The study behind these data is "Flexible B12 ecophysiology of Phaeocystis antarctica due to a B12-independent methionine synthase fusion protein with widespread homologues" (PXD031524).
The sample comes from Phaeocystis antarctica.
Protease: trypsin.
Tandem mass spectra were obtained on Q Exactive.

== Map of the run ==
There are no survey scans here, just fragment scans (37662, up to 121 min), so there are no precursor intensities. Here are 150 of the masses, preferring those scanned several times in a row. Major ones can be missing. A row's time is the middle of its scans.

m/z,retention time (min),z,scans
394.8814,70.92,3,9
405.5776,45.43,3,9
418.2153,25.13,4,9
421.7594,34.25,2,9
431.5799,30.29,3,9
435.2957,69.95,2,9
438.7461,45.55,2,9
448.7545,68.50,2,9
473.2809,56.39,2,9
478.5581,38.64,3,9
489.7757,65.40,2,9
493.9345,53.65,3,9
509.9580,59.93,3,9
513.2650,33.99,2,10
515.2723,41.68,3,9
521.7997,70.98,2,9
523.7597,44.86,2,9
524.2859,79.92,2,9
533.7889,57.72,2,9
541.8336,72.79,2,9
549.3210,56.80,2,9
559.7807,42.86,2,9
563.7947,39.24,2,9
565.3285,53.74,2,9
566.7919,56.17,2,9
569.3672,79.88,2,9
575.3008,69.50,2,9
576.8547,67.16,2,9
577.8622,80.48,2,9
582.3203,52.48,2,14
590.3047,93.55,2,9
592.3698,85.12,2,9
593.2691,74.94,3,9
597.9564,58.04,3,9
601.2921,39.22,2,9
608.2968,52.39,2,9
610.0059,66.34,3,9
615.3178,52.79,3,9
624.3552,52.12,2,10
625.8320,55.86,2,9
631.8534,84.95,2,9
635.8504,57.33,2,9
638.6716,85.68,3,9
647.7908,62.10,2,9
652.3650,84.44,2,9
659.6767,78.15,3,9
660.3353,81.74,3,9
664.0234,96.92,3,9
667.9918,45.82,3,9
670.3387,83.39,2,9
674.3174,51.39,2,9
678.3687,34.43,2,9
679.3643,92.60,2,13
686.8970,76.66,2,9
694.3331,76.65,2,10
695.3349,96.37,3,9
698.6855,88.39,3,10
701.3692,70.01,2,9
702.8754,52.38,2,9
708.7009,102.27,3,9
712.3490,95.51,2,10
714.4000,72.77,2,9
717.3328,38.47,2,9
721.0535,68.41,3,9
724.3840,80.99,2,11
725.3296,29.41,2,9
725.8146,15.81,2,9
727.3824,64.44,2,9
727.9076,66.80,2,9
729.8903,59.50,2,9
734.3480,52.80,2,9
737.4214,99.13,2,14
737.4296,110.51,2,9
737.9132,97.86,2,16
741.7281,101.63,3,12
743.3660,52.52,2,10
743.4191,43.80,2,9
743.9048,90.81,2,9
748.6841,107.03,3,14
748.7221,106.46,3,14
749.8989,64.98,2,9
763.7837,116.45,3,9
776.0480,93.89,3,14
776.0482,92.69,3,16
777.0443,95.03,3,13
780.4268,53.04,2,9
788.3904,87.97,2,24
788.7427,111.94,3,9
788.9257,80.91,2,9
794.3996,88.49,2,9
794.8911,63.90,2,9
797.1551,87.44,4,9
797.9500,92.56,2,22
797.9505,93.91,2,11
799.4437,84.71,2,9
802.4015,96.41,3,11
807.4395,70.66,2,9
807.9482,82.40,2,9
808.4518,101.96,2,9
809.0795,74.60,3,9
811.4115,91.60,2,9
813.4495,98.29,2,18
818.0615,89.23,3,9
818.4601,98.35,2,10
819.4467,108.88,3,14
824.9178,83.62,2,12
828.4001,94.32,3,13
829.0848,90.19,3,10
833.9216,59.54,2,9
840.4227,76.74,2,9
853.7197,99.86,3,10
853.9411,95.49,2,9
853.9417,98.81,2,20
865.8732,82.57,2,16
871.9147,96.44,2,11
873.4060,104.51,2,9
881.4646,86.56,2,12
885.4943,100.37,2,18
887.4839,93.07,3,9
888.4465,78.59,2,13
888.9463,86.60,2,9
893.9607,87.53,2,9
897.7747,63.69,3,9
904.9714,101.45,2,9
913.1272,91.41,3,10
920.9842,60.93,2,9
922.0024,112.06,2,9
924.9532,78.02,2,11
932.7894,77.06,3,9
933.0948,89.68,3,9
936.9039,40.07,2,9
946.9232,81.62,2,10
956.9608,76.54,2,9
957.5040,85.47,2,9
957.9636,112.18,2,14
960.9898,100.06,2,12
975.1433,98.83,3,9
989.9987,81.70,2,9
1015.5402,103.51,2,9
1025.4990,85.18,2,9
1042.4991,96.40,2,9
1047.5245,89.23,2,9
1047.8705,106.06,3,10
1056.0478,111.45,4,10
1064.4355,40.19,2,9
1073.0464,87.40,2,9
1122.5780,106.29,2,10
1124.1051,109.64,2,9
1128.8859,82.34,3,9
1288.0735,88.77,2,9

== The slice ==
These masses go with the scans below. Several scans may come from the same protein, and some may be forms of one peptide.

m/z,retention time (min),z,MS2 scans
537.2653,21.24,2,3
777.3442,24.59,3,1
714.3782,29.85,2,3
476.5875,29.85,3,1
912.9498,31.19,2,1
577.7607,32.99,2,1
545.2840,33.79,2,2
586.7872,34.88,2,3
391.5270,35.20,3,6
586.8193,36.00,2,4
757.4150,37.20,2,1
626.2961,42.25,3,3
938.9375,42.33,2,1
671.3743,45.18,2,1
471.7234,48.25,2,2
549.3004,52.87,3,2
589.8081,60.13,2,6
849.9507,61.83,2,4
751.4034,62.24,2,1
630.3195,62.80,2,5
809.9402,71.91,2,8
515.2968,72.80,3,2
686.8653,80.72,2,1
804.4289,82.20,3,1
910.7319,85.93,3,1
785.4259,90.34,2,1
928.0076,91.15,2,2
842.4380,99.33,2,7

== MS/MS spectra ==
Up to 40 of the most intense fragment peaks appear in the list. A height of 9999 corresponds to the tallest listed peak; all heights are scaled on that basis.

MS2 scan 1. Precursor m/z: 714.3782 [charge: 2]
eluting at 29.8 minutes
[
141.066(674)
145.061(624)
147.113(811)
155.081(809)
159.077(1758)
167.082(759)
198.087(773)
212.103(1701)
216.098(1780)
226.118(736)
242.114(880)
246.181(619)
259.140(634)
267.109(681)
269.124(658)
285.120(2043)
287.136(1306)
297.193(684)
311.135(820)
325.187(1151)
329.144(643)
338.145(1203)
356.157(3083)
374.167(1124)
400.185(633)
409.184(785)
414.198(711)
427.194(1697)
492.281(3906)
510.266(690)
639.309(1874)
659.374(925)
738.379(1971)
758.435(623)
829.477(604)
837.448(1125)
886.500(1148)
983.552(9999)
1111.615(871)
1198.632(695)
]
Annotation: y1 +K = 147.113, y2 +V = 246.181, y6 = 659.374, y7 +V = 758.435, y8 +A = 829.477, y9 +G = 886.500, y10 +P = 983.552, y10^2 = 492.281, y12 +GA = 1111.615, y13 +S = 1198.632, b2 +AS = 159.077, b5 +ASG = 374.167, b2-H2O = 141.066, b3-H2O = 212.103, b5-H2O = 356.157, b6-H2O = 427.194, internal SG = 145.061, internal PG = 155.081, internal ASG-H2O = 198.087, internal ASG = 216.098, internal GAP = 226.118, internal ASGA = 287.136, internal PGAV = 325.187, internal VNAE = 414.198, internal PGAVNA = 510.266
Putative peptide: ASASGAPGAVNAEVVK
Reliability: near certain
Protein: Proteasome activator PA28 C-terminal domain-containing protein (PANT1444_LOCUS1360, A0A7S0DXZ5)

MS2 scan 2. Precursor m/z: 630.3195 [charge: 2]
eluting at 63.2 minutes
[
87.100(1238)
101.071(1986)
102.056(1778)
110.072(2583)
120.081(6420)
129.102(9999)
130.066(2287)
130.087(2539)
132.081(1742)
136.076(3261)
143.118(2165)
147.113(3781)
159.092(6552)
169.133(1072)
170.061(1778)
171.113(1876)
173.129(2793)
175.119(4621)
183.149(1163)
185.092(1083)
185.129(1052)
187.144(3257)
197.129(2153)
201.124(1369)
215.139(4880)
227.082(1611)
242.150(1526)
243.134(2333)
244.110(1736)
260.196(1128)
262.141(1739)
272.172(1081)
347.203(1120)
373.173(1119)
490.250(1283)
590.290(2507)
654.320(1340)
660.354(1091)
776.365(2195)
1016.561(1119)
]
Annotation: y1 +K = 147.113, y2 +D = 262.141, y4 +VE = 490.250, y6 +GL = 660.354, b2 +WG = 244.110, y1-H2O = 129.102, y1-NH3 = 130.087, y3-H2O = 373.173, imm Q = 101.071, imm E = 102.056, imm W = 159.092
Putative peptide: WGLDQGLVEDK
Reliability: near certain
Protein: Thioredoxin domain-containing protein (PANT1444_LOCUS19807, A0A7S0NEU8)

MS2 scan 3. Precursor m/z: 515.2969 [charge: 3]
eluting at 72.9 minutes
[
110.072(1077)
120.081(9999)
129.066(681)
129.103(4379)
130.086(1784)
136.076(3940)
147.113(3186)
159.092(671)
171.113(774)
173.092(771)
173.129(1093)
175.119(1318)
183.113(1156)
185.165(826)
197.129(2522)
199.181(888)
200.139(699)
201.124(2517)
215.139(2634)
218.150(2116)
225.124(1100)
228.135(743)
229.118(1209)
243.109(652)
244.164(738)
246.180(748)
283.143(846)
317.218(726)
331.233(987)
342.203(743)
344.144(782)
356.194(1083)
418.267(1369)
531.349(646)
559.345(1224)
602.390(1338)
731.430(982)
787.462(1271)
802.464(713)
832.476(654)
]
Annotation: y1 +K = 147.113, y2 +V = 246.180, y3 +A = 317.218, y4 +T = 418.267, y5 +I = 531.349, y6 +A = 602.390, y7 +E = 731.430, y8 +T = 832.476, b2 +LN = 228.135, b3 +Q = 356.194, y1-H2O = 129.103, y1-NH3 = 130.086, y4-NH3^2 = 201.124, a2 = 200.139
Putative peptide: LNQIGSVTEAITAVK
Reliability: near certain
Protein: phosphopyruvate hydratase (PANT1444_LOCUS16980, A0A7S0F5S4)

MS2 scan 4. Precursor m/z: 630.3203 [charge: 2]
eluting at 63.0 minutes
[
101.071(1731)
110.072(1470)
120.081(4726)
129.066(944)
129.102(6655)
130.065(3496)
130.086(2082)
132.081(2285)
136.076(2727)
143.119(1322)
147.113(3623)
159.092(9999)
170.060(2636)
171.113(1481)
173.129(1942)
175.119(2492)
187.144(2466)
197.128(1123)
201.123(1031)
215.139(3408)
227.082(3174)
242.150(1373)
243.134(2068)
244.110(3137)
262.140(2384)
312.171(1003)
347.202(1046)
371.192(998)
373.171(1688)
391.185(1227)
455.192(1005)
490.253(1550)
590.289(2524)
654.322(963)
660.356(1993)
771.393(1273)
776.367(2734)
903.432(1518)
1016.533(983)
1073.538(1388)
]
The same precursor as scan 2 and at about the same time. Shared peaks include that scan's b2, y1, y2, y4 and y6.
Annotation: y1 +K = 147.113, y2 +D = 262.140, y3 +E = 391.185, y4 +V = 490.253, y6 +GL = 660.356, y8 +DQ = 903.432, y9 +L = 1016.533, y10 +G = 1073.538, b2 +WG = 244.110, y1-H2O = 129.102, y1-NH3 = 130.086, y3-H2O = 373.171, y7-NH3 = 771.393, imm Q = 101.071, imm W = 159.092
Putative peptide: WGLDQGLVEDK
Reliability: near certain
Protein: Thioredoxin domain-containing protein (PANT1444_LOCUS19807, A0A7S0NEU8)

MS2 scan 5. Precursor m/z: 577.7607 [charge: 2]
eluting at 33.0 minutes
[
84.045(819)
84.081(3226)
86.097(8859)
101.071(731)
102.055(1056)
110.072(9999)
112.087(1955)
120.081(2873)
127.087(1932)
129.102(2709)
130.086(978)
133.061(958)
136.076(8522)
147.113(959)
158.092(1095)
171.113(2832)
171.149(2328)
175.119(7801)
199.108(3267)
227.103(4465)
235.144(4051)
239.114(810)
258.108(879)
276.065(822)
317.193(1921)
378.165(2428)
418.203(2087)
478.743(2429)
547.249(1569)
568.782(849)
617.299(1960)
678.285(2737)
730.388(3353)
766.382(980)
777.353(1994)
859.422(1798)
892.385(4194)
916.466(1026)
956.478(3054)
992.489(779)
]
Annotation: y1 +R = 175.119, y4 +GGE = 418.203, y5 +E = 547.249, y6 +M = 678.285, y7 +V = 777.353, y8 +D = 892.385, b3 +VYD = 378.165, y1-NH3 = 158.092, a2 = 235.144, imm E-H2O = 84.045, imm E = 102.055, imm R-NH3 = 112.087, imm Y = 136.076
Putative peptide: VYDVMEGGER
Reliability: near certain
Protein: Protein SEC13 homolog (PANT1444_LOCUS6257, A0A7S0ECI1)

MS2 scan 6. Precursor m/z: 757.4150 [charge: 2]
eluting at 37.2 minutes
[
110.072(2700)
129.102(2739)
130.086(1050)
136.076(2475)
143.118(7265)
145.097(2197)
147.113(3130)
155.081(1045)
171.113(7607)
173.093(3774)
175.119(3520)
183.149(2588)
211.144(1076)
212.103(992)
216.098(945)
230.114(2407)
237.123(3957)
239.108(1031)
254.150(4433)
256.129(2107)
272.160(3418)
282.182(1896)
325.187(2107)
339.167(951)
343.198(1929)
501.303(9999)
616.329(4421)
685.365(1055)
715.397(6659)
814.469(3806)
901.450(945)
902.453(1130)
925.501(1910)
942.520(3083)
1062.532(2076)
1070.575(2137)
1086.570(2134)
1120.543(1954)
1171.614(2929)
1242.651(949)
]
Annotation: y1 +K = 147.113, y5 = 501.303, y6 +D = 616.329, y7 +V = 715.397, y8 +V = 814.469, y9 +Q = 942.520, y10 +Q = 1070.575, y11 +T = 1171.614, y12 +A = 1242.651, b2 +AV = 171.113, b3 +T = 272.160, b4 +A = 343.198, y1-H2O = 129.102, y1-NH3 = 130.086, y9-NH3 = 925.501, b3-H2O = 254.150, b4-H2O = 325.187, a2 = 143.118, internal TA-CO = 145.097, internal GP = 155.081, internal TA = 173.093, internal TQ-H2O = 212.103, internal TQ = 230.114
Putative peptide: AVTATQQVVDGPSIK
Reliability: near certain
Protein: Glyceraldehyde-3-phosphate dehydrogenase (PANT1444_LOCUS2241, A0A7S0E1T7)

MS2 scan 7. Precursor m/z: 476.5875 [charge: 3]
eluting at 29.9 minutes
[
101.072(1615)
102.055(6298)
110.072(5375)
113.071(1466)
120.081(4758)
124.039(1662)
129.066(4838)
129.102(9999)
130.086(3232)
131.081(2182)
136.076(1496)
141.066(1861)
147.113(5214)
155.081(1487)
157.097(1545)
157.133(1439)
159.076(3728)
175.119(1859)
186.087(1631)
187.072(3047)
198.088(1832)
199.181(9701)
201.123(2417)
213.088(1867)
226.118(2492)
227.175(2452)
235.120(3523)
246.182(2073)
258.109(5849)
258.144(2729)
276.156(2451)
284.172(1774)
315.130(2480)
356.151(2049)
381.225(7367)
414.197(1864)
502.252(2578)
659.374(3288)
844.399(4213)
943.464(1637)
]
Same neutral mass as scan 1, at another charge and at about the same time. Recurring here: that scan's b2, y1, y2 and y6.
Annotation: y1 +K = 147.113, y2 +V = 246.182, y6 = 659.374, b2 +AS = 159.076, y1-H2O = 129.102, y1-NH3 = 130.086, b2-H2O = 141.066, b5-H2O = 356.151, a2 = 131.081, imm E = 102.055
Putative peptide: ASASGAPGAVNAEVVK
Reliability: very likely
Protein: Proteasome activator PA28 C-terminal domain-containing protein (PANT1444_LOCUS1360, A0A7S0DXZ5)

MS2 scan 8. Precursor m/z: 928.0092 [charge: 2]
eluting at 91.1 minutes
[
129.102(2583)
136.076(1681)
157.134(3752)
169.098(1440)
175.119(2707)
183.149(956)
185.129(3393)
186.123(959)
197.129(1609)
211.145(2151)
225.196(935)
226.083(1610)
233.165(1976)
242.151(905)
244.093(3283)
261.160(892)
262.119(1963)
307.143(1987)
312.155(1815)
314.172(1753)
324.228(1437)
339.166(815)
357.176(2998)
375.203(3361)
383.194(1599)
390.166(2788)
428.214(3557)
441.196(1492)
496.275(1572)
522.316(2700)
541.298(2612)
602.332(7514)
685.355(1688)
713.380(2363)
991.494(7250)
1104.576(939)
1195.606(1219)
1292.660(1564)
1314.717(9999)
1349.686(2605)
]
Annotation: y2 +C[+57.0215]K = 307.143, y5 +PVV = 602.332, y8 +PYE = 991.494, y9 +L = 1104.576, y11 +PL = 1314.717, b2 +AI = 185.129, b3 +E = 314.172, b4 +N = 428.214, b5 +L = 541.298, y1-H2O = 129.102, a2 = 157.134, internal LP-CO = 183.149, internal PV = 197.129, internal LP = 211.145, internal EN-H2O = 226.083, internal EN = 244.093, internal LPL = 324.228, internal IEN-H2O = 339.166, internal IEN = 357.176, internal PYE = 390.166, internal PYEPVV = 685.355, imm Y = 136.076
Putative peptide: AIENLPLLPYEPVVC[+57.0215]K
Reliability: near certain
Protein: Protein transport protein SEC23 (PANT1444_LOCUS8352, A0A7S0EHT2)

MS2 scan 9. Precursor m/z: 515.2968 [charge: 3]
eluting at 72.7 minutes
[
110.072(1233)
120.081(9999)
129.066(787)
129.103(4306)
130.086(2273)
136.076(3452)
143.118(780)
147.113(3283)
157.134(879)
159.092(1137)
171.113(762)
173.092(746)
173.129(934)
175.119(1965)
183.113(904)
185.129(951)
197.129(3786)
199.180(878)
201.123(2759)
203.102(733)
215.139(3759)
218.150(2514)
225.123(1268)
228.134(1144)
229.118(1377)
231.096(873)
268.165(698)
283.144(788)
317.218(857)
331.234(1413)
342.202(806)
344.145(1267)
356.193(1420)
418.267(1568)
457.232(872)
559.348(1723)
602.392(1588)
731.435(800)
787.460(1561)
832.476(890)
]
Same precursor as scan 3 and at about the same time. Shared peaks include that scan's b2, b3, y1, y3, y4, y6, y7 and y8.
Annotation: y1 +K = 147.113, y3 +AV = 317.218, y4 +T = 418.267, y6 +AI = 602.392, y7 +E = 731.435, y8 +T = 832.476, b2 +LN = 228.134, b3 +Q = 356.193, y1-H2O = 129.103, y1-NH3 = 130.086, y4-NH3^2 = 201.123
Putative peptide: LNQIGSVTEAITAVK
Reliability: near certain
Protein: phosphopyruvate hydratase (PANT1444_LOCUS16980, A0A7S0F5S4)

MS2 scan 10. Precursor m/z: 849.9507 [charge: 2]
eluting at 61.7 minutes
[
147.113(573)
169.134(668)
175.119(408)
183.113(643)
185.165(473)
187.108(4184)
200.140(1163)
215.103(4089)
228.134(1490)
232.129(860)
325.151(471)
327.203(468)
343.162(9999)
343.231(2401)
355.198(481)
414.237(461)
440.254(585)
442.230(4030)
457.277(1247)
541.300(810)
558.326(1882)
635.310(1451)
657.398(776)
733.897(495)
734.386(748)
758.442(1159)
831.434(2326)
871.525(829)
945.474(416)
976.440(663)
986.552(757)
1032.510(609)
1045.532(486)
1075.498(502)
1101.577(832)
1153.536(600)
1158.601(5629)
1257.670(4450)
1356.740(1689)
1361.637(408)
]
Annotation: y1 +K = 147.113, y3 +PV = 343.231, y4 +N = 457.277, y5 +T = 558.326, y6 +V = 657.398, y7 +T = 758.442, y8 +L = 871.525, y9 +D = 986.552, y10 +D = 1101.577, y11 +G = 1158.601, y12 +V = 1257.670, y13 +V = 1356.740, b2 +DV = 215.103, b3 +Q = 343.162, b4 +V = 442.230, b5 +V = 541.300, y4-NH3 = 440.254, y14-H2O^2 = 733.897, y14-NH3^2 = 734.386, b3-H2O = 325.151, a2 = 187.108, a4 = 414.237, internal VQ-CO = 200.140, internal VQ = 228.134, internal VQV = 327.203
Putative peptide: DVQVVGDDLTVTNPVK
Reliability: near certain
Protein: phosphopyruvate hydratase (PANT1444_LOCUS16980, A0A7S0F5S4)

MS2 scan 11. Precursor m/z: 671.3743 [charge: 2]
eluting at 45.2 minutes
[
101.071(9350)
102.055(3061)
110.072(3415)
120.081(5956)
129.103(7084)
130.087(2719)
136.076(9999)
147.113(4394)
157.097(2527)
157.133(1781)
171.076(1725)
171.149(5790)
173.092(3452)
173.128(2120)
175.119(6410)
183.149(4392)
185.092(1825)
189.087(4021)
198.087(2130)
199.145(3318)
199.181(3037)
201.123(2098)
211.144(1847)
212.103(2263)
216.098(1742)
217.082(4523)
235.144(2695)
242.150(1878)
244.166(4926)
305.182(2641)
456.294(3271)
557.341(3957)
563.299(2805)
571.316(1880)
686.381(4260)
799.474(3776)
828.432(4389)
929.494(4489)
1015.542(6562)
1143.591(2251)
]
Annotation: y1 +R = 175.119, y4 +PLA = 456.294, y5 +T = 557.341, y6 +E = 686.381, y7 +L = 799.474, y9 +SE = 1015.542, y10 +Q = 1143.591, b2 +VV = 199.145, y10-H2O^2 = 563.299, a2 = 171.149, imm Q = 101.071, imm E = 102.055
Putative peptide: VVQSELETPLAR
Reliability: near certain
Protein: Clp R domain-containing protein (PANT1444_LOCUS12026, A0A6T7S552)

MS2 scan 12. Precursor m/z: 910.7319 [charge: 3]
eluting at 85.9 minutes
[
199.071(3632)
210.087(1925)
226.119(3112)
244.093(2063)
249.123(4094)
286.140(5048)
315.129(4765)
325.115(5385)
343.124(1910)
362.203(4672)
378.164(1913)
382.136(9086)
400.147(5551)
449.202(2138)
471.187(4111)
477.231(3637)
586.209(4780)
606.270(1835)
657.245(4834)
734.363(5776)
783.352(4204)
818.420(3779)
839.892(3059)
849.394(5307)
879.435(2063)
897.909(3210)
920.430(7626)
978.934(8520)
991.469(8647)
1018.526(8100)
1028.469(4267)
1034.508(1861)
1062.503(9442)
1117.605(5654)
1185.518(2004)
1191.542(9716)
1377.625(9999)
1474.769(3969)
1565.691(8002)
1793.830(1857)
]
Annotation: y3 +SQK = 362.203, y4 +D = 477.231, y5 +E = 606.270, y6 +K = 734.363, y7 +D = 849.394, y8 +A = 920.430, y9 +A = 991.469, y10 +A = 1062.503, y11 +E = 1191.542, y12 +W = 1377.625, y14 +GM = 1565.691, y14^2 = 783.352, y15^2 +L = 839.892, y17^2 +YD = 978.934, y18^2 +V = 1028.469, y22^2 = 1185.518, b2-H2O = 199.071, b4-H2O = 343.124, b5-H2O = 400.147, b6-H2O = 471.187, b7-H2O = 586.209, b8-H2O = 657.245, internal GAD = 244.093, internal DAV = 286.140, internal GADA = 315.129, internal VYD = 378.164, internal DAVY = 449.202
Putative peptide: ESGSGADAVYDLGMWEAAADKEDSQK
Reliability: near certain
Protein: phosphopyruvate hydratase (PANT1444_LOCUS16980, A0A7S0F5S4)

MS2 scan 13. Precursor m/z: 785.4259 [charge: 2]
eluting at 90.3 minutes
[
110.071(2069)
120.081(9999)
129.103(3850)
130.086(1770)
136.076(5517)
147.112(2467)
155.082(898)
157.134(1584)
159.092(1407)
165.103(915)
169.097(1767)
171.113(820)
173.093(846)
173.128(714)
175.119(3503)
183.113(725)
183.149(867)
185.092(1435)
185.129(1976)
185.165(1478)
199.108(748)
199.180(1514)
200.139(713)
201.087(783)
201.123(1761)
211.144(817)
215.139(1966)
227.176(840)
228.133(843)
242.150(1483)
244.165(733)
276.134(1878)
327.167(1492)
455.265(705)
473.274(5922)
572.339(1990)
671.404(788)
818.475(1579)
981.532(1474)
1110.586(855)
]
Annotation: y1 +K = 147.112, y5 = 473.274, y6 +V = 572.339, y7 +V = 671.404, y8 +F = 818.475, y9 +Y = 981.532, y10 +E = 1110.586, b2 +LA = 185.129, y1-H2O = 129.103, y1-NH3 = 130.086, y2-H2O = 200.139, y2-NH3 = 201.123, y5-H2O = 455.265, a2 = 157.134, internal PT-CO = 171.113, internal PT = 199.108, internal FQ = 276.134, internal PTGA = 327.167, imm F = 120.081, imm Y = 136.076
Putative peptide: LAFQEYFVVPTGAK
Reliability: very likely
Protein: phosphopyruvate hydratase (PANT1444_LOCUS16980, A0A7S0F5S4)

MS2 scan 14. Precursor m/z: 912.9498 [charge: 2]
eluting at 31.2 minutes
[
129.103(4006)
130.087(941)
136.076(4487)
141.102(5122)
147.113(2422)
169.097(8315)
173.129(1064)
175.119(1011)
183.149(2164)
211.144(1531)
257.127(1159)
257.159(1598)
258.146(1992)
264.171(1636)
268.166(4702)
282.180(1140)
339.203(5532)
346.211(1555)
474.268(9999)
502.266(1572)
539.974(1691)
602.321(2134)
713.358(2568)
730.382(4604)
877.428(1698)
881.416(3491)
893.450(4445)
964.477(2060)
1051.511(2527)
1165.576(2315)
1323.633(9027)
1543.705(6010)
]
Annotation: y1 +K = 147.113, y3 +AQ = 346.211, y4 +Q = 474.268, y5 +Q = 602.321, y6 +Q = 730.382, y7 +Y = 893.450, y8 +A = 964.477, y9 +S = 1051.511, y10 +N = 1165.576, y12 +GT = 1323.633, y14 +GY = 1543.705, y16^2 +PL = 877.428, b2 +AP = 169.097, b3 +L = 282.180, b4 +G = 339.203, b5 +Y = 502.266, y1-H2O = 129.103, y1-NH3 = 130.087, y2-H2O = 257.159, y2-NH3 = 258.146, y6-NH3 = 713.358, b3-H2O = 264.171, a2 = 141.102, internal PL-CO = 183.149, internal PL = 211.144, internal PLG = 268.166, imm Y = 136.076
Putative peptide: APLGYGTNSAYQQQAQK
Reliability: near certain
Protein: Uncharacterized protein (PANT1444_LOCUS7650, A0A7S0EED9)

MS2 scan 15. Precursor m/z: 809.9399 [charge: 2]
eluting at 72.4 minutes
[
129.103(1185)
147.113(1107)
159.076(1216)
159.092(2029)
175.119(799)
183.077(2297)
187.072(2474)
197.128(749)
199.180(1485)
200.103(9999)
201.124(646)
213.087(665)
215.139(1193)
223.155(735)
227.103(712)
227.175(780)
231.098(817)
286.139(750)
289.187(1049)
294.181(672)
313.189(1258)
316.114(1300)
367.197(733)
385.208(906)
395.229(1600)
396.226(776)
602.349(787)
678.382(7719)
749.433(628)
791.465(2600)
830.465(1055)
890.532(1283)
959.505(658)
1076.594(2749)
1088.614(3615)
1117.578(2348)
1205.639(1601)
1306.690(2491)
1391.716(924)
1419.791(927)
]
Annotation: y1 +K = 147.113, y2 +F = 294.181, y3 +T = 395.229, y6 +PSV = 678.382, y7 +L = 791.465, y8 +V = 890.532, y10 +GE = 1076.594, y11 +E = 1205.639, y12 +T = 1306.690, y13 +I = 1419.791, b2 +AQ = 200.103, b3 +I = 313.189, y1-H2O = 129.103, b2-NH3 = 183.077, b4-H2O = 396.226, internal IT-H2O = 197.128, internal VT = 201.124, internal TE-H2O = 213.087, internal IT = 215.139, internal TE = 231.098, internal GEV = 286.139, internal PSVT = 385.208
Putative peptide: AQITEGEVLPSVTFK
Reliability: near certain
Protein: Thioredoxin domain-containing protein (PANT1444_LOCUS19807, A0A7S0NEU8)
Apparently also in the isolation window: GEEWGTEDIAEIAAK [z=2] - b2 = 187.072, y3 = 289.187, b3 = 316.114, y6 = 602.349, y8 = 830.465, y9 = 959.505, y11 = 1117.578

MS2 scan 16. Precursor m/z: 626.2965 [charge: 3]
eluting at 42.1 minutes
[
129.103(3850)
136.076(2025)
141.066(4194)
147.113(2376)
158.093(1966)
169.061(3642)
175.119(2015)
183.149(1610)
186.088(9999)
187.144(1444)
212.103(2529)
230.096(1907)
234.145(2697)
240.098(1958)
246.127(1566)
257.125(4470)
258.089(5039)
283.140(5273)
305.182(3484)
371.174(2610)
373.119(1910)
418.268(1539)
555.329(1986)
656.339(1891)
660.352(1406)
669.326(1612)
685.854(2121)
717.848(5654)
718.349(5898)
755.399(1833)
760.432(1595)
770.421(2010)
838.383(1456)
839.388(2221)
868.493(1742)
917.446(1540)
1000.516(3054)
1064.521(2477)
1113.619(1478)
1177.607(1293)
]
Annotation: y1 +K = 147.113, y2 +S = 234.145, y3 +A = 305.182, y4 +L = 418.268, y5 +H = 555.329, y7 +SQ = 770.421, y8 +M[+15.9949] = 917.446, y9 +F = 1064.521, y10 +L = 1177.607, y11^2 +C[+57.0215] = 669.326, y12^2 +P = 717.848, b2 +AN = 186.088, b3 +A = 257.125, y1-H2O = 129.103, b2-NH3 = 169.061, b3-NH3 = 240.098, a2 = 158.093, internal PC[+57.0215]-CO = 230.096, internal PC[+57.0215] = 258.089, internal PC[+57.0215]L = 371.174, internal DPC[+57.0215] = 373.119, y12^2 13C = 718.349
Putative peptide: ANAADPC[+57.0215]LFM[+15.9949]SQHLASK
Reliability: near certain
Protein: phosphopyruvate hydratase (PANT1444_LOCUS16980, A0A7S0F5S4)

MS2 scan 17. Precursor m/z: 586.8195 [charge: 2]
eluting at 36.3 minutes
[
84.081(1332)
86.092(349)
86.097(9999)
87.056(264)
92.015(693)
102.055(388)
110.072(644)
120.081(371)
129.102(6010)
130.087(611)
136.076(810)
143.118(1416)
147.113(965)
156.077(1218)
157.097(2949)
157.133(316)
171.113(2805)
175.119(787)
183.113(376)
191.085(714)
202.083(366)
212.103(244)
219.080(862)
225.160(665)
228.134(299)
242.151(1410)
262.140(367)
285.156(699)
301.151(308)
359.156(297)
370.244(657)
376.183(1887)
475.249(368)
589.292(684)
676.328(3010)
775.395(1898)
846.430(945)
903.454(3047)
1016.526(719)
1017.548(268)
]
Annotation: y1 +K = 147.113, y2 +D = 262.140, y3 +N = 376.183, y4 +V = 475.249, y5 +N = 589.292, y6 +S = 676.328, y7 +V = 775.395, y8 +A = 846.430, y9 +G = 903.454, b2 +GV = 157.097, y1-NH3 = 130.087, y3-NH3 = 359.156, a2 = 129.102, internal LG-CO = 143.118, internal LG = 171.113, internal SN = 202.083, internal GAV = 228.134, internal LGA = 242.151, internal VSN = 301.151, imm K-NH3 = 84.081, imm L/I = 86.097, imm N = 87.056
Putative peptide: GVLGAVSNVNDK
Reliability: near certain
Protein: phosphopyruvate hydratase (PANT1444_LOCUS16980, A0A7S0F5S4)

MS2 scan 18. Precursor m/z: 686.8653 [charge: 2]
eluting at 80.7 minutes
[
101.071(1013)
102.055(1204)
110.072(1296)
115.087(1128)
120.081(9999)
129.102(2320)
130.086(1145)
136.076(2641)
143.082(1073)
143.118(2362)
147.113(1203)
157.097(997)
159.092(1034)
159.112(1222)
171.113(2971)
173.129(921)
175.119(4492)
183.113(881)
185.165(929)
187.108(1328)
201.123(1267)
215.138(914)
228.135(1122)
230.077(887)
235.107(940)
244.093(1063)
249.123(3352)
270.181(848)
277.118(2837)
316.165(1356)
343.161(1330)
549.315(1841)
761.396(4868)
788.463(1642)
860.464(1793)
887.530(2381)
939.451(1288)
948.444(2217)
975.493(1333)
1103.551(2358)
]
Annotation: y1 +R = 175.119, y4 +FLN = 549.315, y6 +PD = 761.396, y7 +V = 860.464, y8 +D = 975.493, y10 +GA = 1103.551, b2 +GL = 171.113, b3 +V = 270.181, a2 = 143.118, internal VG-CO = 129.102, internal VG = 157.097, internal LN = 228.135, internal GAD = 244.093, internal VGAD = 343.161, imm F = 120.081
Putative peptide: GLVGADVPDFLNR
Reliability: near certain
Protein: Uncharacterized protein (PANT1444_LOCUS9708, A0A7S0EKS1)

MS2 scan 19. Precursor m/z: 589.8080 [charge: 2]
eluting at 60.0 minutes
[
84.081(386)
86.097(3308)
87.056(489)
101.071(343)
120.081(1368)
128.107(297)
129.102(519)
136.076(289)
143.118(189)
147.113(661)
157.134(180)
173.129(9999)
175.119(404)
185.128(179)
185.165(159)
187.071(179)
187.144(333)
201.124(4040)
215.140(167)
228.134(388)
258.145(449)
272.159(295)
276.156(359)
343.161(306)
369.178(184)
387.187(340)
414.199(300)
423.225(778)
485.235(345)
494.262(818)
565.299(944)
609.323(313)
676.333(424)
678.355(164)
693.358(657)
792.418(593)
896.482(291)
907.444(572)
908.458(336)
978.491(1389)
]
Annotation: y1 +K = 147.113, y2 +E = 276.156, y3 +F = 423.225, y4 +A = 494.262, y5 +A = 565.299, y6 +Q = 693.358, y9 +ADV = 978.491, b2 +SL = 201.124, b3 +A = 272.159, b4 +D = 387.187, y1-H2O = 129.102, y2-H2O = 258.145, y6-NH3 = 676.333, b4-H2O = 369.178, a2 = 173.129, internal LA-CO = 157.134, internal LA = 185.128, internal AD = 187.071, internal VQ = 228.134, internal DVQ = 343.161, internal ADVQ = 414.199, imm K-NH3 = 84.081, imm L/I = 86.097, imm Q = 101.071, imm F = 120.081
Putative peptide: SLADVQAAFEK
Reliability: near certain
Protein: Proteasome activator PA28 C-terminal domain-containing protein (PANT1444_LOCUS1360, A0A7S0DXZ5)

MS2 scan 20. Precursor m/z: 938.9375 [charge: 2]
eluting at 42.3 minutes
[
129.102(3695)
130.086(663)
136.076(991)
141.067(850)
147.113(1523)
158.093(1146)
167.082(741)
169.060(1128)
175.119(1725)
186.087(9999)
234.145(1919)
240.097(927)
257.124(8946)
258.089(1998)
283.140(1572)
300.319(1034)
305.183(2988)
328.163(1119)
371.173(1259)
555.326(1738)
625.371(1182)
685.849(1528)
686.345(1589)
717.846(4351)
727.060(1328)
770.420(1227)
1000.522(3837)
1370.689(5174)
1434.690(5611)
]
The same neutral mass as scan 16, at another charge and at about the same time. Recurring here: that scan's b2, b3, y1, y2, y3, y5, y7 and y12^2.
Annotation: y1 +K = 147.113, y2 +S = 234.145, y3 +A = 305.183, y5 +HL = 555.326, y7 +SQ = 770.420, y12 = 1434.690, y12^2 = 717.846, b2 +AN = 186.087, b3 +A = 257.124, b4 +A = 328.163, y1-H2O = 129.102, y1-NH3 = 130.086, y9-CH4SO = 1000.522, y12-CH4SO = 1370.689, y12-CH4SO^2 = 685.849, b2-NH3 = 169.060, b3-NH3 = 240.097, a2 = 158.093, internal PC[+57.0215] = 258.089, internal PC[+57.0215]L = 371.173, y12-CH4SO^2 13C = 686.345
Putative peptide: ANAADPC[+57.0215]LFM[+15.9949]SQHLASK
Reliability: near certain
Protein: phosphopyruvate hydratase (PANT1444_LOCUS16980, A0A7S0F5S4)

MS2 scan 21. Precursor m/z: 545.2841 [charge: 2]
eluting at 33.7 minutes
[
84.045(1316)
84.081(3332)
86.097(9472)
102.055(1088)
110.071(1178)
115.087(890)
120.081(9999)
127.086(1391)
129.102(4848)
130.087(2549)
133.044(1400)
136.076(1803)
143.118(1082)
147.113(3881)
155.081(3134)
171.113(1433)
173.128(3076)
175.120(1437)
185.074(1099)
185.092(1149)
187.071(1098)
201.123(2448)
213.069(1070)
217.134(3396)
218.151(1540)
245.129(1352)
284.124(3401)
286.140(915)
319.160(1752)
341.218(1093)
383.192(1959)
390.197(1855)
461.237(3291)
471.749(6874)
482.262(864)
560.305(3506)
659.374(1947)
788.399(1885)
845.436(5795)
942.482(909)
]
Annotation: y1 +K = 147.113, y3 +GD = 319.160, y4 +A = 390.197, y5 +A = 461.237, y6 +V = 560.305, y7 +V = 659.374, y9 +GE = 845.436, y10 +P = 942.482, y10^2 = 471.749, b2 +FP = 245.129, y1-H2O = 129.102, y1-NH3 = 130.087, a2 = 217.134, internal PG-CO = 127.086, internal VA-CO = 143.118, internal PG = 155.081, internal VA = 171.113, internal GE = 187.071, internal PGE = 284.124, internal GEV = 286.140, internal VVAA = 341.218, internal PGEV = 383.192, internal PGEVV = 482.262, imm E-H2O = 84.045, imm K-NH3 = 84.081, imm E = 102.055, imm F = 120.081
Putative peptide: FPGEVVAAGDK
Reliability: near certain
Protein: Glyceraldehyde-3-phosphate dehydrogenase (PANT1444_LOCUS2241, A0A7S0E1T7)

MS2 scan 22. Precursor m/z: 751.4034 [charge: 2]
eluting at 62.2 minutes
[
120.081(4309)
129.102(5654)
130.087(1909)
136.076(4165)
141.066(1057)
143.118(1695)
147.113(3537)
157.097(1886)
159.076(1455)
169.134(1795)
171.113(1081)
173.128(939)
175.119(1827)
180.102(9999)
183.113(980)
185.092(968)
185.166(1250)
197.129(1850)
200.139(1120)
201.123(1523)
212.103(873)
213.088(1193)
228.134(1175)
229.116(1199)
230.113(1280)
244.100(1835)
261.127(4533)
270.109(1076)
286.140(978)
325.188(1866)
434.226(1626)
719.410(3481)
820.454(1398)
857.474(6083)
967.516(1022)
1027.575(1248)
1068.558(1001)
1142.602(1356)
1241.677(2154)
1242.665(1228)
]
Annotation: y1 +K = 147.113, y4 +TGE = 434.226, y8 = 857.474, y10 +GL = 1027.575, y11 +D = 1142.602, y12 +V = 1241.677, b2 +LM[+15.9949] = 261.127, y1-H2O = 129.102, y1-NH3 = 130.087, b2-CH4SO = 197.129, internal DGL = 286.140, internal PVQ = 325.188
Putative peptide: LM[+15.9949]VDGLPVQVTGEK
Reliability: very likely
Protein: Glyceraldehyde-3-phosphate dehydrogenase (PANT1444_LOCUS2241, A0A7S0E1T7)

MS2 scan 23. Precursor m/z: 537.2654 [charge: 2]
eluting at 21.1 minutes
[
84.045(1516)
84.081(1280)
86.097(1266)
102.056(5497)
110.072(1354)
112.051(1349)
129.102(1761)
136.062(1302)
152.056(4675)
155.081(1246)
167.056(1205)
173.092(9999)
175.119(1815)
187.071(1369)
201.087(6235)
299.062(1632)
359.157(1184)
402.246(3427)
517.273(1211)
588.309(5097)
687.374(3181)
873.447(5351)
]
Annotation: none
Putative peptide: no reliable match

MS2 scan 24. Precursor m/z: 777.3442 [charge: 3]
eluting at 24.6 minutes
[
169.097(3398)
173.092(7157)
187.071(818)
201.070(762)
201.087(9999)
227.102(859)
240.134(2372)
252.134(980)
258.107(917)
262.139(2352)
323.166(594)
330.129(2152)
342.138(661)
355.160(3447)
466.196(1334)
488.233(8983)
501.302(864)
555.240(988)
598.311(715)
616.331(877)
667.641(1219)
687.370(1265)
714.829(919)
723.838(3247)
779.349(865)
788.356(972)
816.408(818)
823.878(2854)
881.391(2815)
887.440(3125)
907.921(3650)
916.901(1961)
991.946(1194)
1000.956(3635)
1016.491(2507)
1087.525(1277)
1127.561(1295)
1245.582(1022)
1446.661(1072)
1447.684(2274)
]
Annotation: y2 +DK = 262.139, y4 +PE = 488.233, y5 +K = 616.331, y6 +A = 687.370, y7 +E = 816.408, y8 +A = 887.440, y9 +E = 1016.491, y10 +A = 1087.525, y12 +GT = 1245.582, y15 +GGS = 1446.661, y15^2 = 723.838, y16^2 +E = 788.356, y17^2 +A = 823.878, y18^2 +D = 881.391, y19^2 +A = 916.901, y21^2 +PA = 1000.956, y21^3 = 667.641, b2 +AE = 201.087, b3 +E = 330.129, y5-H2O = 598.311, y15-H2O^2 = 714.829, y16-H2O^2 = 779.349, y21-H2O^2 = 991.946, a2 = 173.092, internal PA = 169.097, internal AD = 187.071, internal EP = 227.102, internal PAA = 240.134, internal AAD = 258.107, internal PAAD = 355.160, internal PAADAE = 555.240
Putative peptide: AEEPAADAEGGSGTAEAEAKPEDK
Reliability: very likely
Protein: Uncharacterized protein (PANT1444_LOCUS7650, A0A7S0EED9)

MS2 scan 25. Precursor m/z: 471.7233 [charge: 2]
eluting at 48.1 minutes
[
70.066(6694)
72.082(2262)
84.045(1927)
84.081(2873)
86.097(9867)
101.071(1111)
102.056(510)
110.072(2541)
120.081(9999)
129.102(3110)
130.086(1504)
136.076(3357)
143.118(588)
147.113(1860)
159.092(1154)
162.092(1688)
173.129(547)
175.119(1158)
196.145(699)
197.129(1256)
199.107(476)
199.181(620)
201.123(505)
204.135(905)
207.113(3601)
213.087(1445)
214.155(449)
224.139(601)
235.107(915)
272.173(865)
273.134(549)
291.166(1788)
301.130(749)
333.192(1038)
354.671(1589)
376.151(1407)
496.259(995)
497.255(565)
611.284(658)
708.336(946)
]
Annotation: y1 +K = 147.113, y2 +W = 333.192, y3 +Y = 496.259, y4 +D = 611.284, y5 +P = 708.336, y5^2 = 354.671, b2 +FS = 235.107, y1-H2O = 129.102, y1-NH3 = 130.086, a2 = 207.113, internal PD = 213.087, internal PDY = 376.151, imm P = 70.066, imm K-NH3 = 84.081, imm F = 120.081, imm Y = 136.076, imm W = 159.092
Putative peptide: FSPDYWK
Reliability: near certain
Protein: Thioredoxin domain-containing protein (PANT1444_LOCUS19807, A0A7S0NEU8)

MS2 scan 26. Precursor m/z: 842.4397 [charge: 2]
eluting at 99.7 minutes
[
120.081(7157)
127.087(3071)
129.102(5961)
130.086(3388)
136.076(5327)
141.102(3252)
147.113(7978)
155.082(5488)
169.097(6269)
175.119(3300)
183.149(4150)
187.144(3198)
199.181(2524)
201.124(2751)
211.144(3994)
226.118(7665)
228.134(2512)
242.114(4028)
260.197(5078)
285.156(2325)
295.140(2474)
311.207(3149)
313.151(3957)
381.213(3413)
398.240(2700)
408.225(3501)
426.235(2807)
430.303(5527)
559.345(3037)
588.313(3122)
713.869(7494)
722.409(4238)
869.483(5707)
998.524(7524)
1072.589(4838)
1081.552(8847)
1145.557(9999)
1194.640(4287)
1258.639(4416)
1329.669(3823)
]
Annotation: y1 +K = 147.113, y2 +I = 260.197, y4 +GL = 430.303, y5 +E = 559.345, y6 +Y = 722.409, y7 +F = 869.483, y8 +E = 998.524, y9 +M[+15.9949] = 1145.557, y10 +L = 1258.639, y11 +A = 1329.669, y12^2 +P = 713.869, b2 +LS = 201.124, b5 +GPA = 426.235, y1-H2O = 129.102, y1-NH3 = 130.086, y9-CH4SO = 1081.552, y10-CH4SO = 1194.640, b5-H2O = 408.225, a5 = 398.240, internal GP-CO = 127.087, internal PA-CO = 141.102, internal GP = 155.082, internal PA = 169.097, internal GPA = 226.118, internal SGP = 242.114, internal SGPA = 313.151, imm F = 120.081, imm Y = 136.076
Putative peptide: LSGPALM[+15.9949]EFYEGLIK
Reliability: near certain
Protein: phosphopyruvate hydratase (PANT1444_LOCUS16980, A0A7S0F5S4)

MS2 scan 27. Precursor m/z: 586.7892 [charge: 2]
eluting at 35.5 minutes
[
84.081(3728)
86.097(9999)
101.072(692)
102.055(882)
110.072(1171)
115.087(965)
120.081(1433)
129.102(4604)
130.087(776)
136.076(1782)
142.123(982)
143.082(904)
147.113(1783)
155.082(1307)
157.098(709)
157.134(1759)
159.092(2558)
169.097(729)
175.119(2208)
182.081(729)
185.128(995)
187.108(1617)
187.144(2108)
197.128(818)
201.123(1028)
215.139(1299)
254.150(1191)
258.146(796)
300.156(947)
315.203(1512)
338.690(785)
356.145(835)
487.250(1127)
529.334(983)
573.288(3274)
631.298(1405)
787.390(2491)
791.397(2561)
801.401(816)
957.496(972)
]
Annotation: y1 +R = 175.119, y5 = 631.298, y7 +GV = 787.390, b2 +AA = 143.082, a2 = 115.087, imm H = 110.072, imm W = 159.092
Putative peptide: AAGWGVMTSHR
Reliability: very likely
Protein: phosphopyruvate hydratase (PANT1444_LOCUS16980, A0A7S0F5S4)

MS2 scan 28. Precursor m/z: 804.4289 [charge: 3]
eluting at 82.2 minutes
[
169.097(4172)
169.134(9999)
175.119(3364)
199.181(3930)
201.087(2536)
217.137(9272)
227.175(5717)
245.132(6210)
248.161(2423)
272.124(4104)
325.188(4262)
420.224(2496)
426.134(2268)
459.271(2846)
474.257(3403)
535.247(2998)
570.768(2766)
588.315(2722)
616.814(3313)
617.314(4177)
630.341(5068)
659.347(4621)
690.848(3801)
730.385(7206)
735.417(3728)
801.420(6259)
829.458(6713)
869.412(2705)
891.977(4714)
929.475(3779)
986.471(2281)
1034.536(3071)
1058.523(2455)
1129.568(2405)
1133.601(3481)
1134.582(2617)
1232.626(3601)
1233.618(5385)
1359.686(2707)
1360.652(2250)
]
Annotation: y3 +WSK = 420.224, y8 = 829.458, y13 = 1359.686, y17^2 = 891.977, y20^2 +DGL = 1034.536, b2 +LM = 245.132, a2 = 217.137, internal VDG = 272.124, internal PVQ = 325.188
Putative peptide: LMVDGLPVQVTGEKDPGAIAWSK
Reliability: very likely
Protein: Glyceraldehyde-3-phosphate dehydrogenase (PANT1444_LOCUS2241, A0A7S0E1T7)

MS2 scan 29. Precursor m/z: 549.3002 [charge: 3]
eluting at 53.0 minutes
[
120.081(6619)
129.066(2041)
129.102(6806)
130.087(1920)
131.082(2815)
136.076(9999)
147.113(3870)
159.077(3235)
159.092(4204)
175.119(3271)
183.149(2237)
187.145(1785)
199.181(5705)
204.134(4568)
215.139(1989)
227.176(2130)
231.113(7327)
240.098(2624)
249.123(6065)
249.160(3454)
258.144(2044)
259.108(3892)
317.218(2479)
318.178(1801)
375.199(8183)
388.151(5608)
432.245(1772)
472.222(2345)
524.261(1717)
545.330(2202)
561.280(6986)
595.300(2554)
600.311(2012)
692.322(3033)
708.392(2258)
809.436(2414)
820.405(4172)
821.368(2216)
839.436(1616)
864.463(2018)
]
Annotation: y1 +K = 147.113, y8 = 864.463, b2 +LI = 227.176, b8 = 839.436, y1-H2O = 129.102, y1-NH3 = 130.087, y2-H2O = 258.144, a2 = 199.181
Putative peptide: LIEPLTDGPISPHEK
Reliability: toss-up
Next best: KLPTC[+57.0215]LIDETTVQK [long shot]
More than one sequence is compatible with the scan.
Protein: DNA-directed RNA polymerase (rpoC2, G9FID0), if the peptide is right

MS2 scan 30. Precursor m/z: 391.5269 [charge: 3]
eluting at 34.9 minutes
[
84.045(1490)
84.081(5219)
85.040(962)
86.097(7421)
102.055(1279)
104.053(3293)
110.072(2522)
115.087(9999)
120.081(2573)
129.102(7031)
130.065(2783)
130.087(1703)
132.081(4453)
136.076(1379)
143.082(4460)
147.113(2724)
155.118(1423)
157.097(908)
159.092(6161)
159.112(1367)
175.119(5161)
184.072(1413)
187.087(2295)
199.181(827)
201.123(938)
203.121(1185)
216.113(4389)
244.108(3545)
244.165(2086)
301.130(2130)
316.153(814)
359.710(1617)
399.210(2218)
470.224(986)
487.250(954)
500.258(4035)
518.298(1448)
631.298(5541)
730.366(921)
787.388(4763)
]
The same neutral mass as scan 27, at another charge. Shared peaks include scan 27's b2, y1, y5 and y7.
Annotation: y1 +R = 175.119, y3 +SH = 399.210, y4 +T = 500.258, y5 +M = 631.298, y5^2 = 316.153, y6 +V = 730.366, y7 +G = 787.388, b2 +AA = 143.082, a2 = 115.087, internal GV-CO = 129.102, internal GV = 157.097, internal GW-CO = 216.113, internal GW = 244.108, internal GWG = 301.130, imm M = 104.053, imm H = 110.072, imm W = 159.092
Putative peptide: AAGWGVMTSHR
Reliability: near certain
Protein: phosphopyruvate hydratase (PANT1444_LOCUS16980, A0A7S0F5S4)

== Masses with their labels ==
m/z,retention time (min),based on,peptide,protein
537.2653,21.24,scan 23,unassigned,-
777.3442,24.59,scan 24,AEEPAADAEGGSGTAEAEAKPEDK,Uncharacterized protein (A0A7S0EED9)
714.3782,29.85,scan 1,ASASGAPGAVNAEVVK,Proteasome activator PA28 C-terminal domain-containing protein (A0A7S0DXZ5)
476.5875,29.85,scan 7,ASASGAPGAVNAEVVK,Proteasome activator PA28 C-terminal domain-containing protein (A0A7S0DXZ5)
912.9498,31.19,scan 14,APLGYGTNSAYQQQAQK,Uncharacterized protein (A0A7S0EED9)
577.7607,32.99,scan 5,VYDVMEGGER,Protein SEC13 homolog (A0A7S0ECI1)
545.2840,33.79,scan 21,FPGEVVAAGDK,Glyceraldehyde-3-phosphate dehydrogenase (A0A7S0E1T7)
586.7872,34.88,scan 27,AAGWGVMTSHR,phosphopyruvate hydratase (A0A7S0F5S4)
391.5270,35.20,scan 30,AAGWGVMTSHR,phosphopyruvate hydratase (A0A7S0F5S4)
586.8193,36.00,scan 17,GVLGAVSNVNDK,phosphopyruvate hydratase (A0A7S0F5S4)
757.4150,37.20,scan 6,AVTATQQVVDGPSIK,Glyceraldehyde-3-phosphate dehydrogenase (A0A7S0E1T7)
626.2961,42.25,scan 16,ANAADPC[+57.0215]LFM[+15.9949]SQHLASK,phosphopyruvate hydratase (A0A7S0F5S4)
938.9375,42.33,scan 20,ANAADPC[+57.0215]LFM[+15.9949]SQHLASK,phosphopyruvate hydratase (A0A7S0F5S4)
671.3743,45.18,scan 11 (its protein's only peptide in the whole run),VVQSELETPLAR,Clp R domain-containing protein (A0A6T7S552) (rests on one peptide)
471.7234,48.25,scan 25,FSPDYWK,Thioredoxin domain-containing protein (A0A7S0NEU8)
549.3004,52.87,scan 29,LIEPLTDGPISPHEK (uncertain),"rpoC2, if the peptide is right"
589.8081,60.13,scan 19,SLADVQAAFEK,Proteasome activator PA28 C-terminal domain-containing protein (A0A7S0DXZ5)
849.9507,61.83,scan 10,DVQVVGDDLTVTNPVK,phosphopyruvate hydratase (A0A7S0F5S4)
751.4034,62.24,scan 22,LM[+15.9949]VDGLPVQVTGEK,Glyceraldehyde-3-phosphate dehydrogenase (A0A7S0E1T7)
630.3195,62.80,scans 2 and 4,WGLDQGLVEDK,Thioredoxin domain-containing protein (A0A7S0NEU8)
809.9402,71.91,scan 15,AQITEGEVLPSVTFK,Thioredoxin domain-containing protein (A0A7S0NEU8)
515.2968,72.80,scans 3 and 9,LNQIGSVTEAITAVK,phosphopyruvate hydratase (A0A7S0F5S4)
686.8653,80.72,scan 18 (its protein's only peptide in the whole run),GLVGADVPDFLNR,Uncharacterized protein (A0A7S0EKS1) (rests on one peptide)
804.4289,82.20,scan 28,LMVDGLPVQVTGEKDPGAIAWSK,Glyceraldehyde-3-phosphate dehydrogenase (A0A7S0E1T7)
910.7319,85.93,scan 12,ESGSGADAVYDLGMWEAAADKEDSQK,phosphopyruvate hydratase (A0A7S0F5S4)
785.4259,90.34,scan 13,LAFQEYFVVPTGAK,phosphopyruvate hydratase (A0A7S0F5S4)
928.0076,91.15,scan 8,AIENLPLLPYEPVVC[+57.0215]K,Protein transport protein SEC23 (A0A7S0EHT2)
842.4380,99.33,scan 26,LSGPALM[+15.9949]EFYEGLIK,phosphopyruvate hydratase (A0A7S0F5S4)

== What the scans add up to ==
- Scans 1, 7 and 19: 2 peptides of Proteasome activator PA28 C-terminal domain-containing protein (PANT1444_LOCUS1360, A0A7S0DXZ5). These scans cover residues 50-76 of its 115 residues.
- Scans 2, 4, 15 and 25: 3 peptides of Thioredoxin domain-containing protein (PANT1444_LOCUS19807, A0A7S0NEU8). These scans cover residues 17-31, 110-120 and 124-130 of its 144 residues.
- Scans 3, 9, 10, 12, 13, 16, 17, 20, 26, 27 and 30: 8 peptides of phosphopyruvate hydratase (PANT1444_LOCUS16980, A0A7S0F5S4). These scans cover residues 46-62, 125-136, 225-238, 316-356, 385-400, 417-431 and 435-445 of its 451 residues.
- Scans 6, 21, 22 and 28: 4 peptides of Glyceraldehyde-3-phosphate dehydrogenase (PANT1444_LOCUS2241, A0A7S0E1T7). These scans cover residues 55-88 and 178-192 of its 330 residues.
- Scans 14 and 24: 2 peptides of Uncharacterized protein (PANT1444_LOCUS7650, A0A7S0EED9). These scans cover residues 581-597 and 694-717 of its 1122 residues.